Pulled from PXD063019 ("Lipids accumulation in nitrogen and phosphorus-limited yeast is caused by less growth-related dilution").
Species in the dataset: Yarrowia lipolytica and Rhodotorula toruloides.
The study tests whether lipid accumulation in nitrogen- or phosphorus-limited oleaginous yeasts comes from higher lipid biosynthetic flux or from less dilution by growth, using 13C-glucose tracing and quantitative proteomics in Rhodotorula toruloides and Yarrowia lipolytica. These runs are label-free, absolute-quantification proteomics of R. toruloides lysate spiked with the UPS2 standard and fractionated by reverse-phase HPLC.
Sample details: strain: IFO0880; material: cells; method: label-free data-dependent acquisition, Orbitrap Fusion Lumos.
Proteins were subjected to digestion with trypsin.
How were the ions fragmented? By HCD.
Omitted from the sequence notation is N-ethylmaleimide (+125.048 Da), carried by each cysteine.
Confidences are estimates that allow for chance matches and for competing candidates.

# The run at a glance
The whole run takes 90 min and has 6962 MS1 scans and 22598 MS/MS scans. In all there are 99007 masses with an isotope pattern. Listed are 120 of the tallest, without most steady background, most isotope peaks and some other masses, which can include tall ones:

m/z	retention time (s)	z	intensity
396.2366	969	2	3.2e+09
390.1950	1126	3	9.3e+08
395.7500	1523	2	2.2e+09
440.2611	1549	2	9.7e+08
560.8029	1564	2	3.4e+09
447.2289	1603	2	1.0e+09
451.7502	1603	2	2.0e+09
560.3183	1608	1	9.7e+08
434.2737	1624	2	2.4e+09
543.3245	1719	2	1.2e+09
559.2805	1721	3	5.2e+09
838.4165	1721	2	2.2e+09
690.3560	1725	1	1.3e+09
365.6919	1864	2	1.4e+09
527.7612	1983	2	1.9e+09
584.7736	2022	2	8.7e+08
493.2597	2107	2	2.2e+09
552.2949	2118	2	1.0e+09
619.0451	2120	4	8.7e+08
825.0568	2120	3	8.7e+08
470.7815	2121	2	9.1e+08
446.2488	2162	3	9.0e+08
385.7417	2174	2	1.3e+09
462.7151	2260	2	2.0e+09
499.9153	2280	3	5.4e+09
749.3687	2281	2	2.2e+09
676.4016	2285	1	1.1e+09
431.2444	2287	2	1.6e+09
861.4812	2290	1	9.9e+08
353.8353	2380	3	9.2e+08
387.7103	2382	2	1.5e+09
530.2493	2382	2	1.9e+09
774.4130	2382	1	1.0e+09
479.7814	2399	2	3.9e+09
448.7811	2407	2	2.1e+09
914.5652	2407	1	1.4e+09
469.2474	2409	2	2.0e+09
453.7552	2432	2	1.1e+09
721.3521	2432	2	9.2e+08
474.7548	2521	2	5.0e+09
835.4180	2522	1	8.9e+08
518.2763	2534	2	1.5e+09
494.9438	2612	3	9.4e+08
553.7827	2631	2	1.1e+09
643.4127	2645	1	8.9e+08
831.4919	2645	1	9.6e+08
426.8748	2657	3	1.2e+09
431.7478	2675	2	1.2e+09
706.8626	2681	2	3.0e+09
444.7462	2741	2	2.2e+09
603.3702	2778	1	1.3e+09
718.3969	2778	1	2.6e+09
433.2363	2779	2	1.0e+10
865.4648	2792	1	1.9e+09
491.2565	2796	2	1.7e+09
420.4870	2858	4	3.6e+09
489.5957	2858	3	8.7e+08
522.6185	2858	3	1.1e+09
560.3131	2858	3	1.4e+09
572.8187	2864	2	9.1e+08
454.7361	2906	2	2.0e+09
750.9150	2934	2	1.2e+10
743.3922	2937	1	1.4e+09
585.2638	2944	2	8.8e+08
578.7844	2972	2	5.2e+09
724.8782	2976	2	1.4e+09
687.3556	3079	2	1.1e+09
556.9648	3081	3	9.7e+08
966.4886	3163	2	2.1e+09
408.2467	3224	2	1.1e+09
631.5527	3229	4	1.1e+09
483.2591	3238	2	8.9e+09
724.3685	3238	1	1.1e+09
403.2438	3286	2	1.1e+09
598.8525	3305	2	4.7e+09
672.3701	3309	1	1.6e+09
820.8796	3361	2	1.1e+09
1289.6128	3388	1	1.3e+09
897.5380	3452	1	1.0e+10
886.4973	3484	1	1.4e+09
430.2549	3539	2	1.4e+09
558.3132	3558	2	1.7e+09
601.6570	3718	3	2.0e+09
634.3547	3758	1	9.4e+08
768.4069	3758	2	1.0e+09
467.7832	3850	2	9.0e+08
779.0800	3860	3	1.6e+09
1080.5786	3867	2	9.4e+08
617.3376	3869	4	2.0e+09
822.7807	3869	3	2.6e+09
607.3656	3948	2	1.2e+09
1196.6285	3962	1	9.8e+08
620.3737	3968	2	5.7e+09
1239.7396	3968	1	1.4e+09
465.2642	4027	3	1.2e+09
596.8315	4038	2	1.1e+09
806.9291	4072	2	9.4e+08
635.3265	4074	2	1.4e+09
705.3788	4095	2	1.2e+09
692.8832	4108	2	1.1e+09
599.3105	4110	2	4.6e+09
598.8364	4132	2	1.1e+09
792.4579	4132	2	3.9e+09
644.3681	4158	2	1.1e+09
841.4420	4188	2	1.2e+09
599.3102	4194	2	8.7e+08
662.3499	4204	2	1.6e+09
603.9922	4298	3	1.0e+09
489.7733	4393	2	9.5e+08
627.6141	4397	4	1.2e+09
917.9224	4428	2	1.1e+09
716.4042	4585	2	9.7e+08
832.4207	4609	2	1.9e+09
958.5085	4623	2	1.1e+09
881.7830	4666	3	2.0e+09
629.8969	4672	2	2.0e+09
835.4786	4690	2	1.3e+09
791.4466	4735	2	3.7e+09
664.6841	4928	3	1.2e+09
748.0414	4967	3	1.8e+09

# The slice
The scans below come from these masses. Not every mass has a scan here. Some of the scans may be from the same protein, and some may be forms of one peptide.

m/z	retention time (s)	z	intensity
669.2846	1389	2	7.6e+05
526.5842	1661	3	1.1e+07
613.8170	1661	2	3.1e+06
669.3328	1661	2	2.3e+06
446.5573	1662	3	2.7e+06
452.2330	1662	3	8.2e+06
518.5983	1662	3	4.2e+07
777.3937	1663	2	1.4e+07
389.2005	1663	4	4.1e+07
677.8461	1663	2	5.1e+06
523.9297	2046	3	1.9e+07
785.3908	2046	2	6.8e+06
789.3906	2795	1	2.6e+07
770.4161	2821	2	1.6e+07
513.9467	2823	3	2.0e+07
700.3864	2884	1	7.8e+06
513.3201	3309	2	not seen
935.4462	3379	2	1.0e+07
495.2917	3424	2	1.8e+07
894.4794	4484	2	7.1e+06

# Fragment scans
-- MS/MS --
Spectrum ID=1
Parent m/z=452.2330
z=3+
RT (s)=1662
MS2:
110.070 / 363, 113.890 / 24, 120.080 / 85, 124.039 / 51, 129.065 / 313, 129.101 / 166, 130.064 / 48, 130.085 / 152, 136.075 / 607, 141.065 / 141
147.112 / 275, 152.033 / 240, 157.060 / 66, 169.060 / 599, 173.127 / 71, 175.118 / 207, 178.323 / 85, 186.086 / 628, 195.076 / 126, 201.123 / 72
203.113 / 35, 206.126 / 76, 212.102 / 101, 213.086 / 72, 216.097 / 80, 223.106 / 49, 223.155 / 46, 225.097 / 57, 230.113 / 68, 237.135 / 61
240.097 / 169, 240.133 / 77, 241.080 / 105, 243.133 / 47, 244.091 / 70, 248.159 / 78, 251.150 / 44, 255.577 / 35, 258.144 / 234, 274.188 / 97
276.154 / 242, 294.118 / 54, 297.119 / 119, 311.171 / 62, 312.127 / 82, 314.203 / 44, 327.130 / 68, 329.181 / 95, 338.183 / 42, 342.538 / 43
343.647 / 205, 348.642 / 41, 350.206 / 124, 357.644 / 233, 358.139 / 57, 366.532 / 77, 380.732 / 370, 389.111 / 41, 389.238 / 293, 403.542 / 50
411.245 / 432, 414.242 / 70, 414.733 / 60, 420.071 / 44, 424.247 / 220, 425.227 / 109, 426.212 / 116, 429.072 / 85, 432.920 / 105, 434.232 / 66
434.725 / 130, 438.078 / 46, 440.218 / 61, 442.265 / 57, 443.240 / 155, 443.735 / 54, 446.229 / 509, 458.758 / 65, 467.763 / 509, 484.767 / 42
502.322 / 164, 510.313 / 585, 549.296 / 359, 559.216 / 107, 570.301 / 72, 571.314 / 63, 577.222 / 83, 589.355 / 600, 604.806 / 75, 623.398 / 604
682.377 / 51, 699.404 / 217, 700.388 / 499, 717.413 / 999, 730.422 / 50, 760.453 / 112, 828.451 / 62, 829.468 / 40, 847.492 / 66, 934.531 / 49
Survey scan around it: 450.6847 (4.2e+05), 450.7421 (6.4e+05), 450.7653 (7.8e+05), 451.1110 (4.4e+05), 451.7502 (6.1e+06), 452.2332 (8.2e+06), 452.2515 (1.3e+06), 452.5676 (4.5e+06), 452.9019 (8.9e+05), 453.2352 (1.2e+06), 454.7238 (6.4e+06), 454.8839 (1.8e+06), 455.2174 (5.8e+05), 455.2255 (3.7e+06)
What each peak is: 175.12 y1, 274.19 y2, 411.25 y3, 206.13 y3^2, 510.31 y4, 623.40 y5, 760.45 y6, 380.73 y6^2, 847.49 y7, 424.25 y7^2, 934.53 y8, 467.76 y8^2, 549.30 y9^2, 366.53 y9^3, 829.47 y7-H2O, 458.76 y8-H2O^2, 604.81 y10-H2O^2, 240.10 b2-H2O, 241.08 b2-NH3, 577.22 b5-H2O, 357.64 b6-H2O^2, 358.14 b6-NH3^2, 230.11 a2, 446.23 precursor-H2O^3, 294.12 int. SSH-H2O, 312.13 int. SSH, 338.18 int. SHL, 110.07 imm(H), 136.08 imm(Y)
Match: QEYSSHLVHVR (near certain)

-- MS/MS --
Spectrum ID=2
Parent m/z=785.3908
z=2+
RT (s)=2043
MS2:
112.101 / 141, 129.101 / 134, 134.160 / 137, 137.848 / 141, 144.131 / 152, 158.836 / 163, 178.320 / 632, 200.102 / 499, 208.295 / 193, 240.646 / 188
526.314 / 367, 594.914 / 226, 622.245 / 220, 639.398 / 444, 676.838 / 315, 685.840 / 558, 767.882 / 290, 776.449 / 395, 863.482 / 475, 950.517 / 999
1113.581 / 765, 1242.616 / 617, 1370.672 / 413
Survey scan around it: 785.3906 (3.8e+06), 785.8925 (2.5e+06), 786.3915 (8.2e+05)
What each peak is: 526.31 y4, 639.40 y5, 776.45 y6, 863.48 y7, 950.52 y8, 1113.58 y9, 1242.62 y10, 1370.67 y11, 685.84 y11^2, 200.10 b2, 676.84 y11-H2O^2
Match: AQQEYSSHLVH(ox)VR (likely)

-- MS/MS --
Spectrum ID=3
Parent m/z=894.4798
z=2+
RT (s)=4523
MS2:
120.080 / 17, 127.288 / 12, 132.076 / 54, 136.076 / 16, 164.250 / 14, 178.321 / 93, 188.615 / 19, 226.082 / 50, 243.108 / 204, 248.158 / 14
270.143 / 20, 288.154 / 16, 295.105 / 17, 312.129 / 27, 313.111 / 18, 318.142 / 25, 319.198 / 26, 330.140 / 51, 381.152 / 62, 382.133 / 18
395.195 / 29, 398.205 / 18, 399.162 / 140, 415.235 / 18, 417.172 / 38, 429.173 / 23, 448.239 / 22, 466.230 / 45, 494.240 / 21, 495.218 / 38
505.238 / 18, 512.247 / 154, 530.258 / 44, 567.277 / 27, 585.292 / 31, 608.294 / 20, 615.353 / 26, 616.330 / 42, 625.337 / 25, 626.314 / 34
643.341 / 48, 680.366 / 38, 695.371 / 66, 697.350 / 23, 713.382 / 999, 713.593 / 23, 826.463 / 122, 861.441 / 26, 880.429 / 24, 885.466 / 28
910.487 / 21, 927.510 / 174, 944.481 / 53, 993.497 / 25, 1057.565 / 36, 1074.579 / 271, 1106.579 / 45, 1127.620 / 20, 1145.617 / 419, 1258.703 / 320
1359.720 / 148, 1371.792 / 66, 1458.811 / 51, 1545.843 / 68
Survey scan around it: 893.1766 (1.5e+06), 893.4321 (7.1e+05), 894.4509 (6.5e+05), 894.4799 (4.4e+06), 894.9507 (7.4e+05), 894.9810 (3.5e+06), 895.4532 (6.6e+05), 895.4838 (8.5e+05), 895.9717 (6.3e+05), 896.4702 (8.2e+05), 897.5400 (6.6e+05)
What each peak is: 248.16 y2, 319.20 y3, 448.24 y4, 616.33 y6, 713.38 y7, 826.46 y8, 927.51 y9, 1074.58 y10, 1145.62 y11, 1258.70 y12, 1371.79 y13, 1458.81 y14, 1545.84 y15, 243.11 b2, 330.14 b3, 417.17 b4, 530.26 b5, 643.34 b6, 861.44 b8, 695.37 y7-H2O, 910.49 y9-NH3, 1127.62 y11-H2O, 226.08 b2-NH3, 312.13 b3-H2O, 313.11 b3-NH3, 399.16 b4-H2O, 512.25 b5-H2O, 625.34 b6-H2O, 626.31 b6-NH3, 697.35 b7-NH3, 944.48 b9-H2O, 1057.57 b10-H2O, 885.47 precursor-H2O^2, 270.14 int. SSI-H2O, 288.15 int. SSI, 466.23 int. PPAEA, 567.28 int. PPAEAT, 120.08 imm(F)
Match: NQSSIIAFTIPPAEATK (near certain)

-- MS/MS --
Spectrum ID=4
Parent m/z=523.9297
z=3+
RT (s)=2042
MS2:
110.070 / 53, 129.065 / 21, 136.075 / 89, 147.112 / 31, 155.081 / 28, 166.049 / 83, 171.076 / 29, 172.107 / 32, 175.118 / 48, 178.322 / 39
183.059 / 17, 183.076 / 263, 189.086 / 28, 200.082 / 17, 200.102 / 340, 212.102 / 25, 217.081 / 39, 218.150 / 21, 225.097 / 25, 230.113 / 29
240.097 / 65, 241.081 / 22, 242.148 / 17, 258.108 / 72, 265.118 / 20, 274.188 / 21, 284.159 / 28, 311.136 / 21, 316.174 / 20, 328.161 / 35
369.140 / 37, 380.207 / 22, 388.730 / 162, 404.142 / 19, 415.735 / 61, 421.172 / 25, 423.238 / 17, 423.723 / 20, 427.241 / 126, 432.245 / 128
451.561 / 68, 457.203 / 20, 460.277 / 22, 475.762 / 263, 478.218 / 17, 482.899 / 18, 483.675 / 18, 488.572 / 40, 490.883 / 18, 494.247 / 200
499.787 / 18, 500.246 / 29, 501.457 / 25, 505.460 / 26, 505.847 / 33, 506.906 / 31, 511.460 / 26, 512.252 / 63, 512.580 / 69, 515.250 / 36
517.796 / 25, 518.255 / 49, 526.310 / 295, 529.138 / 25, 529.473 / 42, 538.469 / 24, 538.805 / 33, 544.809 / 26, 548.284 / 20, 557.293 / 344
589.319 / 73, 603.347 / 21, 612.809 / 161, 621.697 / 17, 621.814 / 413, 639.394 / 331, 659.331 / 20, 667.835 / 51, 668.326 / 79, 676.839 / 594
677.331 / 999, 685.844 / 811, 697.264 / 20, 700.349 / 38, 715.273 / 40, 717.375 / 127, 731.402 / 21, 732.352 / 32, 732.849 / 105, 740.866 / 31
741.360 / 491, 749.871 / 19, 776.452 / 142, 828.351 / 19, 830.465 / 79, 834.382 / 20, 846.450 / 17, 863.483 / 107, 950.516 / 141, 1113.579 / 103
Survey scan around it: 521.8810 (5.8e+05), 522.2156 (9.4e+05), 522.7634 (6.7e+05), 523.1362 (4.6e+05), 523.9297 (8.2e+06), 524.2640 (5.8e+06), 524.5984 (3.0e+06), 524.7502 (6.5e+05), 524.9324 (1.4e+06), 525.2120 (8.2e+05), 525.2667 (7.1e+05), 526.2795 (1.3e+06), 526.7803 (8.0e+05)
What each peak is: 175.12 y1, 274.19 y2, 427.24 y3, 526.31 y4, 639.39 y5, 776.45 y6, 388.73 y6^2, 863.48 y7, 432.25 y7^2, 950.52 y8, 475.76 y8^2, 1113.58 y9, 557.29 y9^2, 621.81 y10^2, 685.84 y11^2, 749.87 y12^2, 200.10 b2, 328.16 b3, 457.20 b4, 846.45 y7-NH3, 423.24 y7-H2O^2, 548.28 y9-H2O^2, 612.81 y10-H2O^2, 676.84 y11-H2O^2, 677.33 y11-NH3^2, 740.87 y12-H2O^2, 741.36 y12-NH3^2, 183.08 b2-NH3, 311.14 b3-NH3, 172.11 a2, 518.26 precursor-NH3^3, 225.10 int. SH, 230.11 int. QE-CO, 240.10 int. QE-H2O, 258.11 int. QE, 421.17 int. QEY, 110.07 imm(H), 136.08 imm(Y)
Match: AQQEYSSHLVH(ox)VR (very likely)

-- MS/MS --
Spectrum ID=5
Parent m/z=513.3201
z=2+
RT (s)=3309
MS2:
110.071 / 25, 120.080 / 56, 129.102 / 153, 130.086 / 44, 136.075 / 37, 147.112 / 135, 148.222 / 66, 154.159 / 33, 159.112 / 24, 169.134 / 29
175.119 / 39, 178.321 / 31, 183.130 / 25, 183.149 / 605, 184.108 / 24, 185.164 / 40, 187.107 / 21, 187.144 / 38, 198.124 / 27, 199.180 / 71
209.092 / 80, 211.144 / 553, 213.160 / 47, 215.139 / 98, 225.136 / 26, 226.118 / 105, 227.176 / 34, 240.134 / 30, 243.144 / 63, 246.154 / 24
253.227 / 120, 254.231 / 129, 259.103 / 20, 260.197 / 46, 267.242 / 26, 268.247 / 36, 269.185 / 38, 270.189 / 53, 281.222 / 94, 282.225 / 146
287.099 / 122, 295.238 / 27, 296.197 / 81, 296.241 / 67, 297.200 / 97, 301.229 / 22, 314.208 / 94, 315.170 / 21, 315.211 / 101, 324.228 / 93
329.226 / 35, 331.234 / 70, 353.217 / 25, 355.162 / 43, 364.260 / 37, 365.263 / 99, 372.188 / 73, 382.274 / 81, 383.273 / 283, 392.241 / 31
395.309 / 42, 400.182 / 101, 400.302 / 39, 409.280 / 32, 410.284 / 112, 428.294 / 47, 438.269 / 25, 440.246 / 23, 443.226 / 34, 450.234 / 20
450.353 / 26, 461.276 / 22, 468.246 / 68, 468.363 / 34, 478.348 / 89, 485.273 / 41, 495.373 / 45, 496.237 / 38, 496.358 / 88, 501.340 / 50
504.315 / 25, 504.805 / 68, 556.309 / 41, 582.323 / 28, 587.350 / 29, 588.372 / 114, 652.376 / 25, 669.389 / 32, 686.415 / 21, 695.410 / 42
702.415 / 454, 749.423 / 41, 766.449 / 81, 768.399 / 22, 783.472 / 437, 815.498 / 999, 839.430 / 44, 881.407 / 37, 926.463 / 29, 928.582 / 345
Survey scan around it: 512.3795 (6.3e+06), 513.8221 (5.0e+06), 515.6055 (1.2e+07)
What each peak is: 147.11 y1, 260.20 y2, 331.23 y3, 501.34 y5, 588.37 y6, 702.42 y7, 815.50 y8, 928.58 y9, 211.14 b2, 324.23 b3, 438.27 b4, 582.32 b6, 695.41 b7, 766.45 b8, 129.10 y1-H2O, 130.09 y1-NH3, 314.21 y3-NH3, 749.42 b8-NH3, 183.15 a2, 504.32 precursor-H2O^2, 504.81 precursor-NH3^2, 199.18 int. LI-CO, 227.18 int. LI, 259.10 int. NSG, 372.19 int. INSG
Match: PLINSGIAIK (near certain)

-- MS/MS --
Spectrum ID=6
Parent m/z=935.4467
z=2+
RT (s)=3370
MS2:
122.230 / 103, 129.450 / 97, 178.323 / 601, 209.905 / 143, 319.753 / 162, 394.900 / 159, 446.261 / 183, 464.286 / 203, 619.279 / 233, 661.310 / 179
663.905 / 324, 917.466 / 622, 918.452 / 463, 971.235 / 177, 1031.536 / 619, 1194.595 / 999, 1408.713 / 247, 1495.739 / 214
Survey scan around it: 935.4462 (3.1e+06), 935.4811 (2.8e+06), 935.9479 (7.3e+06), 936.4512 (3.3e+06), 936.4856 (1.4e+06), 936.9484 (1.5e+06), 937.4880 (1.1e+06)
What each peak is: 446.26 y4, 918.45 y8, 1031.54 y9, 1194.60 y10, 1408.71 y12, 1495.74 y13
Match: MADGSTLYLTNEQGELK (very likely)

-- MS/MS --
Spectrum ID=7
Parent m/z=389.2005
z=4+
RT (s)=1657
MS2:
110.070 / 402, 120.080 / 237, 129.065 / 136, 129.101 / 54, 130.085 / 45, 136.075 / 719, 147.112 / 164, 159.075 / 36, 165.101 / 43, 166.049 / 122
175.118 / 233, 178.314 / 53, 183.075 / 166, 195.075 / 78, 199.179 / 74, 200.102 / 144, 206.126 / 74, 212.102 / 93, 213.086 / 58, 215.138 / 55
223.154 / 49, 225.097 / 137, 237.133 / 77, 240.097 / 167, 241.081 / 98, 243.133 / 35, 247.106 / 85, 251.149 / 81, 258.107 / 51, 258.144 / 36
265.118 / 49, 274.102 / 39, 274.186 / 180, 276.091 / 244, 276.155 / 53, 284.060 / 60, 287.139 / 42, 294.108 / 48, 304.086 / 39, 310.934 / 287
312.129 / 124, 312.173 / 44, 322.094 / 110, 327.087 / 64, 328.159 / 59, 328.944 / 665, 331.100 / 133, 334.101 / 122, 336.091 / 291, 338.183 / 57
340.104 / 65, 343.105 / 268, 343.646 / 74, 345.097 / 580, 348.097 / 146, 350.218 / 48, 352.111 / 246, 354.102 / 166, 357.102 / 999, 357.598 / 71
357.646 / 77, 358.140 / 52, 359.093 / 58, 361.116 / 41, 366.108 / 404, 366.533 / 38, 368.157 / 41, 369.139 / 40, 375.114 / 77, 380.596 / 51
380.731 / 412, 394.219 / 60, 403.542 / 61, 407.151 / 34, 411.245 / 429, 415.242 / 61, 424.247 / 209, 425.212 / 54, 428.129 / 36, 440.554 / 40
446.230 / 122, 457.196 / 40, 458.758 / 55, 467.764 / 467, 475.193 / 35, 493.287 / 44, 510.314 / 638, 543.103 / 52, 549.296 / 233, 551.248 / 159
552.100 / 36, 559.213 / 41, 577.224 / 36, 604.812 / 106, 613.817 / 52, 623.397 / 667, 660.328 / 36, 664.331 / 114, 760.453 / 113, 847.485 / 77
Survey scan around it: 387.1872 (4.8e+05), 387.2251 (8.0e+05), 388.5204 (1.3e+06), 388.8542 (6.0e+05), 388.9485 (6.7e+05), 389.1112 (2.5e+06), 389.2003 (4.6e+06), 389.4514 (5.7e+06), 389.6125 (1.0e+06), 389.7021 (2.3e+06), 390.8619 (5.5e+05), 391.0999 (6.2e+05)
Against scan 4, this peptide measures about 15.99 Da lighter. Recurring here: scan 4's b2, b3, b4, y1 and y2. Shifted by that mass, divided by the ion's charge: scan 4's y3 to 411.25, y4 to 510.31, y5 to 623.40, y6 to 760.45, y6^2 to 380.73.
What each peak is: 175.12 y1, 274.19 y2, 411.25 y3, 206.13 y3^2, 510.31 y4, 623.40 y5, 760.45 y6, 380.73 y6^2, 847.49 y7, 424.25 y7^2, 467.76 y8^2, 312.17 y8^3, 549.30 y9^2, 366.53 y9^3, 613.82 y10^2, 200.10 b2, 328.16 b3, 457.20 b4, 394.22 y3-NH3, 493.29 y4-NH3, 415.24 y7-H2O^2, 458.76 y8-H2O^2, 604.81 y10-H2O^2, 183.08 b2-NH3, 312.13 int. SSH, 338.18 int. SHL, 350.22 int. HLV, 425.21 int. SSHL, 475.19 int. YSSH, 110.07 imm(H), 136.08 imm(Y)
Match: AQQEYSSHLVHVR (near certain)

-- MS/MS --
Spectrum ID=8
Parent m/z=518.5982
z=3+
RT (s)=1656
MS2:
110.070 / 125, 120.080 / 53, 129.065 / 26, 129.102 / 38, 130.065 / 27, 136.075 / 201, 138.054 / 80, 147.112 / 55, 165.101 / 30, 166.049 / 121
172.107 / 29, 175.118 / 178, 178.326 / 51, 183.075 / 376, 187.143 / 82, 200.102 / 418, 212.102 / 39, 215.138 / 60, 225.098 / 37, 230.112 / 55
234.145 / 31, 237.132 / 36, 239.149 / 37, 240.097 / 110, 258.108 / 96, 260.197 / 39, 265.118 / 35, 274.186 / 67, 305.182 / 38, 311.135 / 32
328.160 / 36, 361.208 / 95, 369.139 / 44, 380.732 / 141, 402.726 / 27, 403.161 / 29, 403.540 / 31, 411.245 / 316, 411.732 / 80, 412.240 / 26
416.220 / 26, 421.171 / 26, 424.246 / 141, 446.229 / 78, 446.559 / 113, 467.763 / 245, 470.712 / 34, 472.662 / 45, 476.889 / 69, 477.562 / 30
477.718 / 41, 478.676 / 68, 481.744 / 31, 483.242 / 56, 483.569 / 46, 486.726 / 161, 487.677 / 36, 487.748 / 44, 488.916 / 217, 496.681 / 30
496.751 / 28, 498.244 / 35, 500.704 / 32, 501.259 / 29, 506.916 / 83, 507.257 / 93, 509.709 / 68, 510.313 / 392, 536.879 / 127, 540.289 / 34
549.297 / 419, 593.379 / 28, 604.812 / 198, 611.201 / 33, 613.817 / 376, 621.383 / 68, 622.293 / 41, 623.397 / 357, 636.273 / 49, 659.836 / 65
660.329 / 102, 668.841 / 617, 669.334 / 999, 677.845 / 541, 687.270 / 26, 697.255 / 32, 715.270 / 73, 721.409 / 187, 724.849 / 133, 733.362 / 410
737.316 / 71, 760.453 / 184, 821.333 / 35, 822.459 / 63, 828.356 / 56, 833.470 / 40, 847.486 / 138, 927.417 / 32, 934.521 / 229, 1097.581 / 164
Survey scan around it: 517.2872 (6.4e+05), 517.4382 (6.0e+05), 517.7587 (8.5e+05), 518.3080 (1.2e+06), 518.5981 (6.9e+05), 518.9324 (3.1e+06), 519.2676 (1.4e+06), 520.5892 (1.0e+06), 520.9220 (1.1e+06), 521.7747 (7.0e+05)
The same neutral mass as scan 7, at another charge and at about the same time. Shared peaks include that scan's y5, y6, y6^2, y7, y7^2, y8^2, y9^2 and y10^2.
What each peak is: 175.12 y1, 274.19 y2, 411.25 y3, 510.31 y4, 623.40 y5, 760.45 y6, 380.73 y6^2, 847.49 y7, 424.25 y7^2, 934.52 y8, 467.76 y8^2, 1097.58 y9, 549.30 y9^2, 613.82 y10^2, 677.85 y11^2, 200.10 b2, 328.16 b3, 540.29 y9-H2O^2, 604.81 y10-H2O^2, 668.84 y11-H2O^2, 669.33 y11-NH3^2, 733.36 y12-NH3^2, 183.08 b2-NH3, 311.14 b3-NH3, 172.11 a2, 225.10 int. SH, 230.11 int. QE-CO, 237.13 int. VH, 240.10 int. QE-H2O, 258.11 int. QE, 403.16 int. QEY-H2O, 421.17 int. QEY, 110.07 imm(H), 136.08 imm(Y)
Match: AQQEYSSHLVHVR (near certain)

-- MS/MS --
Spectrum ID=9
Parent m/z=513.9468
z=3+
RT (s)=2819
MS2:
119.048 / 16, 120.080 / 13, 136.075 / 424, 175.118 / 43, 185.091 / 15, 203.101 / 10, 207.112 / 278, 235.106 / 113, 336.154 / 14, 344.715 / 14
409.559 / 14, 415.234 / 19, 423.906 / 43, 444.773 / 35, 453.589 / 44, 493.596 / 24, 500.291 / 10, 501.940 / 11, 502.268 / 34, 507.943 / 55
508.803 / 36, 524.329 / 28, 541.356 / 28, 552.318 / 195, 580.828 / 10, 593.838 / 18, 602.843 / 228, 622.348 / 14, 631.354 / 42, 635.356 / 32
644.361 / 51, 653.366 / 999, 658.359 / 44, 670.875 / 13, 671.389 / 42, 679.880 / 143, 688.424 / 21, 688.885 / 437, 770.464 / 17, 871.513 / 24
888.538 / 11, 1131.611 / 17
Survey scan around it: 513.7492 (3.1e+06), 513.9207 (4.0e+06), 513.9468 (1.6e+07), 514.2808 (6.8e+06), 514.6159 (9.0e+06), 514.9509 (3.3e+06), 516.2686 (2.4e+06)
What each peak is: 175.12 y1, 541.36 y4, 688.42 y5, 344.72 y5^2, 888.54 y7, 444.77 y7^2, 508.80 y8^2, 552.32 y9^2, 602.84 y10^2, 653.37 y11^2, 688.89 y12^2, 235.11 b2, 336.15 b3, 524.33 y4-NH3, 770.46 y6-NH3, 871.51 y7-NH3, 500.29 y8-NH3^2, 593.84 y10-H2O^2, 644.36 y11-H2O^2, 679.88 y12-H2O^2, 207.11 a2, 507.94 precursor-H2O^3, 185.09 int. TT-H2O, 203.10 int. TT, 120.08 imm(F), 136.08 imm(Y)
Match: YATTSQTVFPLRR (near certain)

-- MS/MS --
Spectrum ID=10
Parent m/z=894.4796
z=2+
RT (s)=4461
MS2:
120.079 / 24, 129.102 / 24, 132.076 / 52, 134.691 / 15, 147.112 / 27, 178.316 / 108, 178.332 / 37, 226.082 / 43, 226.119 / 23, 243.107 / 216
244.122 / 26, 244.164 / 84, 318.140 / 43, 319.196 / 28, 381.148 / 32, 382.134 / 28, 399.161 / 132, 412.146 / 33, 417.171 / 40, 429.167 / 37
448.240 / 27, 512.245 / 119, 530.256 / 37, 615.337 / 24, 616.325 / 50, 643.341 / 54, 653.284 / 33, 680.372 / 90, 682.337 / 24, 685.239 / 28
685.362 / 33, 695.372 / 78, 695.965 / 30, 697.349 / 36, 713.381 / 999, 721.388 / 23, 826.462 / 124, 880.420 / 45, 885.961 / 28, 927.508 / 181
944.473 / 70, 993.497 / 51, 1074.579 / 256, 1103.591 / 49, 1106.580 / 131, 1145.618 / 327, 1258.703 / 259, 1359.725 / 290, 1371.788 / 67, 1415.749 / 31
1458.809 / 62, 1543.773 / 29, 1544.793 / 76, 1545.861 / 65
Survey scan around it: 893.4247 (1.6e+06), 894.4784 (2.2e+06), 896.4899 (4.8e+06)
The same precursor as scan 3. The peaks in common include that scan's y8, y9, y10, y11, y12, y13, y14 and y15.
What each peak is: 147.11 y1, 319.20 y3, 448.24 y4, 616.33 y6, 713.38 y7, 826.46 y8, 927.51 y9, 1074.58 y10, 1145.62 y11, 1258.70 y12, 1371.79 y13, 1458.81 y14, 1545.86 y15, 243.11 b2, 417.17 b4, 530.26 b5, 643.34 b6, 129.10 y1-H2O, 695.37 y7-H2O, 721.39 y14-NH3^2, 226.08 b2-NH3, 399.16 b4-H2O, 512.25 b5-H2O, 697.35 b7-NH3, 944.47 b9-H2O, 885.96 precursor-NH3^2, 120.08 imm(F)
Match: NQSSIIAFTIPPAEATK (near certain)

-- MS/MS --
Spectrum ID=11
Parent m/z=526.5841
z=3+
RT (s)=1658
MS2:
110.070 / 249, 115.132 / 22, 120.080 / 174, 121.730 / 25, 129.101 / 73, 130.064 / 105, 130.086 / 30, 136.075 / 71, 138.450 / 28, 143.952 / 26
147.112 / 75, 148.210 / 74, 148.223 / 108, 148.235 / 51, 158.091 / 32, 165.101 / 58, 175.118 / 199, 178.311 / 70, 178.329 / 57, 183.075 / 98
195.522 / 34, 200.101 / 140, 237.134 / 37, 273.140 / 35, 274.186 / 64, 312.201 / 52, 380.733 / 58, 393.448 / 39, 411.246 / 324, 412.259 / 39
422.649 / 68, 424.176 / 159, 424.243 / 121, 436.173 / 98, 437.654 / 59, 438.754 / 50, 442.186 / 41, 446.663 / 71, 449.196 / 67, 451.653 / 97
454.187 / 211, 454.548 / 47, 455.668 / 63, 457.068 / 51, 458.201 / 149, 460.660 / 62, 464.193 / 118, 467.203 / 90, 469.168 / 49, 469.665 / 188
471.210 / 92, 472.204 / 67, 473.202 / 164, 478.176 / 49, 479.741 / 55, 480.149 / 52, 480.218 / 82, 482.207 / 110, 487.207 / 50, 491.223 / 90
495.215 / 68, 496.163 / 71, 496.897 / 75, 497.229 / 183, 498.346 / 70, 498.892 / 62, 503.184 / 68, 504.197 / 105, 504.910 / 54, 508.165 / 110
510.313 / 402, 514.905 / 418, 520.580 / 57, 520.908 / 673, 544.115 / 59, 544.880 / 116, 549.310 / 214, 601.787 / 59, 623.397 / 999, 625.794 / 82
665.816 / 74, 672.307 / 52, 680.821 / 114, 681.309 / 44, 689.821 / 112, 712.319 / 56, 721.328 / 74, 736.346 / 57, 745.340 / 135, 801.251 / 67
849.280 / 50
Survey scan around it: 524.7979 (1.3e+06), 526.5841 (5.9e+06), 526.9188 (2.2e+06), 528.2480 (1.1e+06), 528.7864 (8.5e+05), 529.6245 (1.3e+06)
Against scan 7, the neutral mass is about 23.96 Da heavier. Recurring here: that scan's b2, y1, y2, y3, y4, y5, y6^2 and y7^2. Moved by the same mass, divided by the ion's charge: scan 7's y10^2 to 625.79.
What each peak is: 175.12 y1, 274.19 y2, 411.25 y3, 510.31 y4, 623.40 y5, 312.20 y5^2, 380.73 y6^2, 424.24 y7^2, 625.79 y10^2, 689.82 y11^2, 200.10 b2, 478.18 b8^2, 158.09 y1-NH3, 680.82 y11-H2O^2, 681.31 y11-NH3^2, 745.34 y12-NH3^2, 183.08 b2-NH3, 801.25 b7-NH3, 469.17 b8-H2O^2, 469.67 b8-NH3^2, 520.58 precursor-H2O^3, 520.91 precursor-NH3^3, 237.13 int. VH, 110.07 imm(H), 136.08 imm(Y)
Match: AQQEYSSHLVHVR plus an aluminium ion in place of three protons (+23.958 Da), site not determined (very likely)

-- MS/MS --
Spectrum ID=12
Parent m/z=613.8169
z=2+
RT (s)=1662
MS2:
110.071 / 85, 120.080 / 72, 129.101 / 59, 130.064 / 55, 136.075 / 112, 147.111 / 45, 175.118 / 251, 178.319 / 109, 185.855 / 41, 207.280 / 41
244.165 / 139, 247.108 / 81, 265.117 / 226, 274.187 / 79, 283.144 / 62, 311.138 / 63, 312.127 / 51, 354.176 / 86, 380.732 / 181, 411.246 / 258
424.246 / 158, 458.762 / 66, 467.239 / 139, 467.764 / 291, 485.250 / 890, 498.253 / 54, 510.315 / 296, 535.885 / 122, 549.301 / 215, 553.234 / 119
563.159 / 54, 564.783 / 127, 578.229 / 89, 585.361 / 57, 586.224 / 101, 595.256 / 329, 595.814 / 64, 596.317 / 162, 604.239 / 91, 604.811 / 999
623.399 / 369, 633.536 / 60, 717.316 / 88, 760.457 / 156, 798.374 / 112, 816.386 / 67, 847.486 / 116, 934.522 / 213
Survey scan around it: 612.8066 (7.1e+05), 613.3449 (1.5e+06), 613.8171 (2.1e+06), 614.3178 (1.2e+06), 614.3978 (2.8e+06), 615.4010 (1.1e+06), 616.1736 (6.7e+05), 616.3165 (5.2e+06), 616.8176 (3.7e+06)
Relative to scan 1, this peptide measures about 128.06 Da lighter. The two peak together, so the shorter may have broken off the longer in the ion source. Recurring here: scan 1's y5, y6, y6^2, y7, y7^2, y8, y8^2 and y9^2.
What each peak is: 175.12 y1, 274.19 y2, 411.25 y3, 510.32 y4, 623.40 y5, 760.46 y6, 380.73 y6^2, 847.49 y7, 424.25 y7^2, 934.52 y8, 467.76 y8^2, 549.30 y9^2, 604.24 b5, 717.32 b6, 816.39 b7, 458.76 y8-H2O^2, 586.22 b5-H2O, 798.37 b7-H2O, 265.12 a2, 604.81 precursor-H2O^2, 110.07 imm(H), 136.08 imm(Y)
Match: EYSSHLVHVR (near certain)

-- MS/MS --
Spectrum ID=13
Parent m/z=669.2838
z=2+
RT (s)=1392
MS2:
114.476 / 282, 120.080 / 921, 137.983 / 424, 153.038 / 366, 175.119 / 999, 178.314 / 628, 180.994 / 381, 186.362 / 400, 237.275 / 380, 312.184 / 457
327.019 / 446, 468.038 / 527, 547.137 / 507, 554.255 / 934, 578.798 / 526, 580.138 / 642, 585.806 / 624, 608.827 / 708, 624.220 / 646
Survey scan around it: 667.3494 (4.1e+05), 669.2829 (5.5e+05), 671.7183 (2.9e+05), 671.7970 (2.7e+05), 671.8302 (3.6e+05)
What each peak is: -
Match: no confident match

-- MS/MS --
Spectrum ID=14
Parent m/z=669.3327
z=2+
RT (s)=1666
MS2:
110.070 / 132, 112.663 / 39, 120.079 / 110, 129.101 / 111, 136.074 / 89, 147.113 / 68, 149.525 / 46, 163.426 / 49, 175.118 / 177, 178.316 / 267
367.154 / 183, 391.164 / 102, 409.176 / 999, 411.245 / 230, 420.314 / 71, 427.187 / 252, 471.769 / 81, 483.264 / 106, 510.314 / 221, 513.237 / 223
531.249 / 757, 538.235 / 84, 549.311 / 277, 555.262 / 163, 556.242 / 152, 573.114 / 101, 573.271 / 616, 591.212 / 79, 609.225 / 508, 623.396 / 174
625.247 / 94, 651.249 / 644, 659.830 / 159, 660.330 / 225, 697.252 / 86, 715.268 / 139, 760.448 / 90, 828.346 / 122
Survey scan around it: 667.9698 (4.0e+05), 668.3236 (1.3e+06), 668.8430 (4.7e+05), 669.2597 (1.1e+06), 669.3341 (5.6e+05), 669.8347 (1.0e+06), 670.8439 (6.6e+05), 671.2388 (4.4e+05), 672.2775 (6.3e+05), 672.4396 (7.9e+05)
Against scan 1, the neutral mass is about 17.03 Da lighter. The peaks in common include scan 1's y1, y3, y4, y5 and y6.
What each peak is: 175.12 y1, 411.25 y3, 510.31 y4, 623.40 y5, 760.45 y6, 715.27 b6, 828.35 b7, 697.25 b6-H2O, 573.27 b10-H2O^2, 660.33 precursor-H2O^2, 110.07 imm(H), 136.07 imm(Y)
Match: (pyro)-QEYSSHLVHVR (near certain)

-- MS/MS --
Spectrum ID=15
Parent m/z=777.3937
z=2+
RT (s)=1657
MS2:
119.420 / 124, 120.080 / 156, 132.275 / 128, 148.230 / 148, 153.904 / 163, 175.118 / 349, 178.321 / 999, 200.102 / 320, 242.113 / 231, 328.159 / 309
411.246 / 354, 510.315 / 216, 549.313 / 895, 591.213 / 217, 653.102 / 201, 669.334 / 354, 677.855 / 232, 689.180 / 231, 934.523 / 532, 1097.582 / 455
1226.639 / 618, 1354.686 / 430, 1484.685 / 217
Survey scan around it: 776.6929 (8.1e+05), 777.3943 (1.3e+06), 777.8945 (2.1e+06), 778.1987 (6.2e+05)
Same neutral mass as scan 7, in a different charge state and at about the same time. Recurring here: scan 7's b2, b3, y1, y3 and y4.
What each peak is: 175.12 y1, 411.25 y3, 510.32 y4, 934.52 y8, 1097.58 y9, 1226.64 y10, 1354.69 y11, 677.86 y11^2, 200.10 b2, 328.16 b3, 669.33 y11-NH3^2
Match: AQQEYSSHLVHVR (near certain)

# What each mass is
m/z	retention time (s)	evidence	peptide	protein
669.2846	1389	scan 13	unknown	-
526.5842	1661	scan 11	AQQEYSSHLVHVR with an aluminium ion in place of three protons (+23.958 Da) (unlocalised)	aspartyl aminopeptidase (A0A0K3CL40)
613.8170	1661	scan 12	EYSSHLVHVR	aspartyl aminopeptidase (A0A0K3CL40)
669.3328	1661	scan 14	(pyro)-QEYSSHLVHVR	aspartyl aminopeptidase (A0A0K3CL40)
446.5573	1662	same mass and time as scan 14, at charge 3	(pyro)-QEYSSHLVHVR	aspartyl aminopeptidase (A0A0K3CL40)
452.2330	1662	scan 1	QEYSSHLVHVR	aspartyl aminopeptidase (A0A0K3CL40)
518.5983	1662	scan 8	AQQEYSSHLVHVR	aspartyl aminopeptidase (A0A0K3CL40)
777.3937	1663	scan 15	AQQEYSSHLVHVR	aspartyl aminopeptidase (A0A0K3CL40)
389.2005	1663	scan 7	AQQEYSSHLVHVR	aspartyl aminopeptidase (A0A0K3CL40)
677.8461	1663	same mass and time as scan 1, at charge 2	QEYSSHLVHVR	aspartyl aminopeptidase (A0A0K3CL40)
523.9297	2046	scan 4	AQQEYSSHLVH(ox)VR	aspartyl aminopeptidase (A0A0K3CL40)
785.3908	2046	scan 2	AQQEYSSHLVH(ox)VR (uncertain)	aspartyl aminopeptidase (A0A0K3CL40), if the peptide is right
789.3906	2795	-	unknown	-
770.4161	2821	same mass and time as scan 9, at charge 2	YATTSQTVFPLRR	aspartyl aminopeptidase (A0A0K3CL40)
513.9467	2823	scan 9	YATTSQTVFPLRR	aspartyl aminopeptidase (A0A0K3CL40)
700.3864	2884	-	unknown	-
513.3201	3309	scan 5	PLINSGIAIK	aspartyl aminopeptidase (A0A0K3CL40)
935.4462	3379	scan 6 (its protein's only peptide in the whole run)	MADGSTLYLTNEQGELK	Senescence-associated protein-domain containing protein (A0A2T0A3J0) (rests on one peptide)
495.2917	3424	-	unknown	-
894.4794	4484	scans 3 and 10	NQSSIIAFTIPPAEATK	aspartyl aminopeptidase (A0A0K3CL40)

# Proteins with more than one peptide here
- Scans 1, 3, 4, 5, 7, 8, 9, 10, 11, 12, 14 and 15: 6 peptides of aspartyl aminopeptidase (FGENESH: predicted gene_9.382, A0A0K3CL40). These scans cover residues 66-82, 150-162, 386-395 and 402-414 of its 496 residues. Scan 2 may belong here too.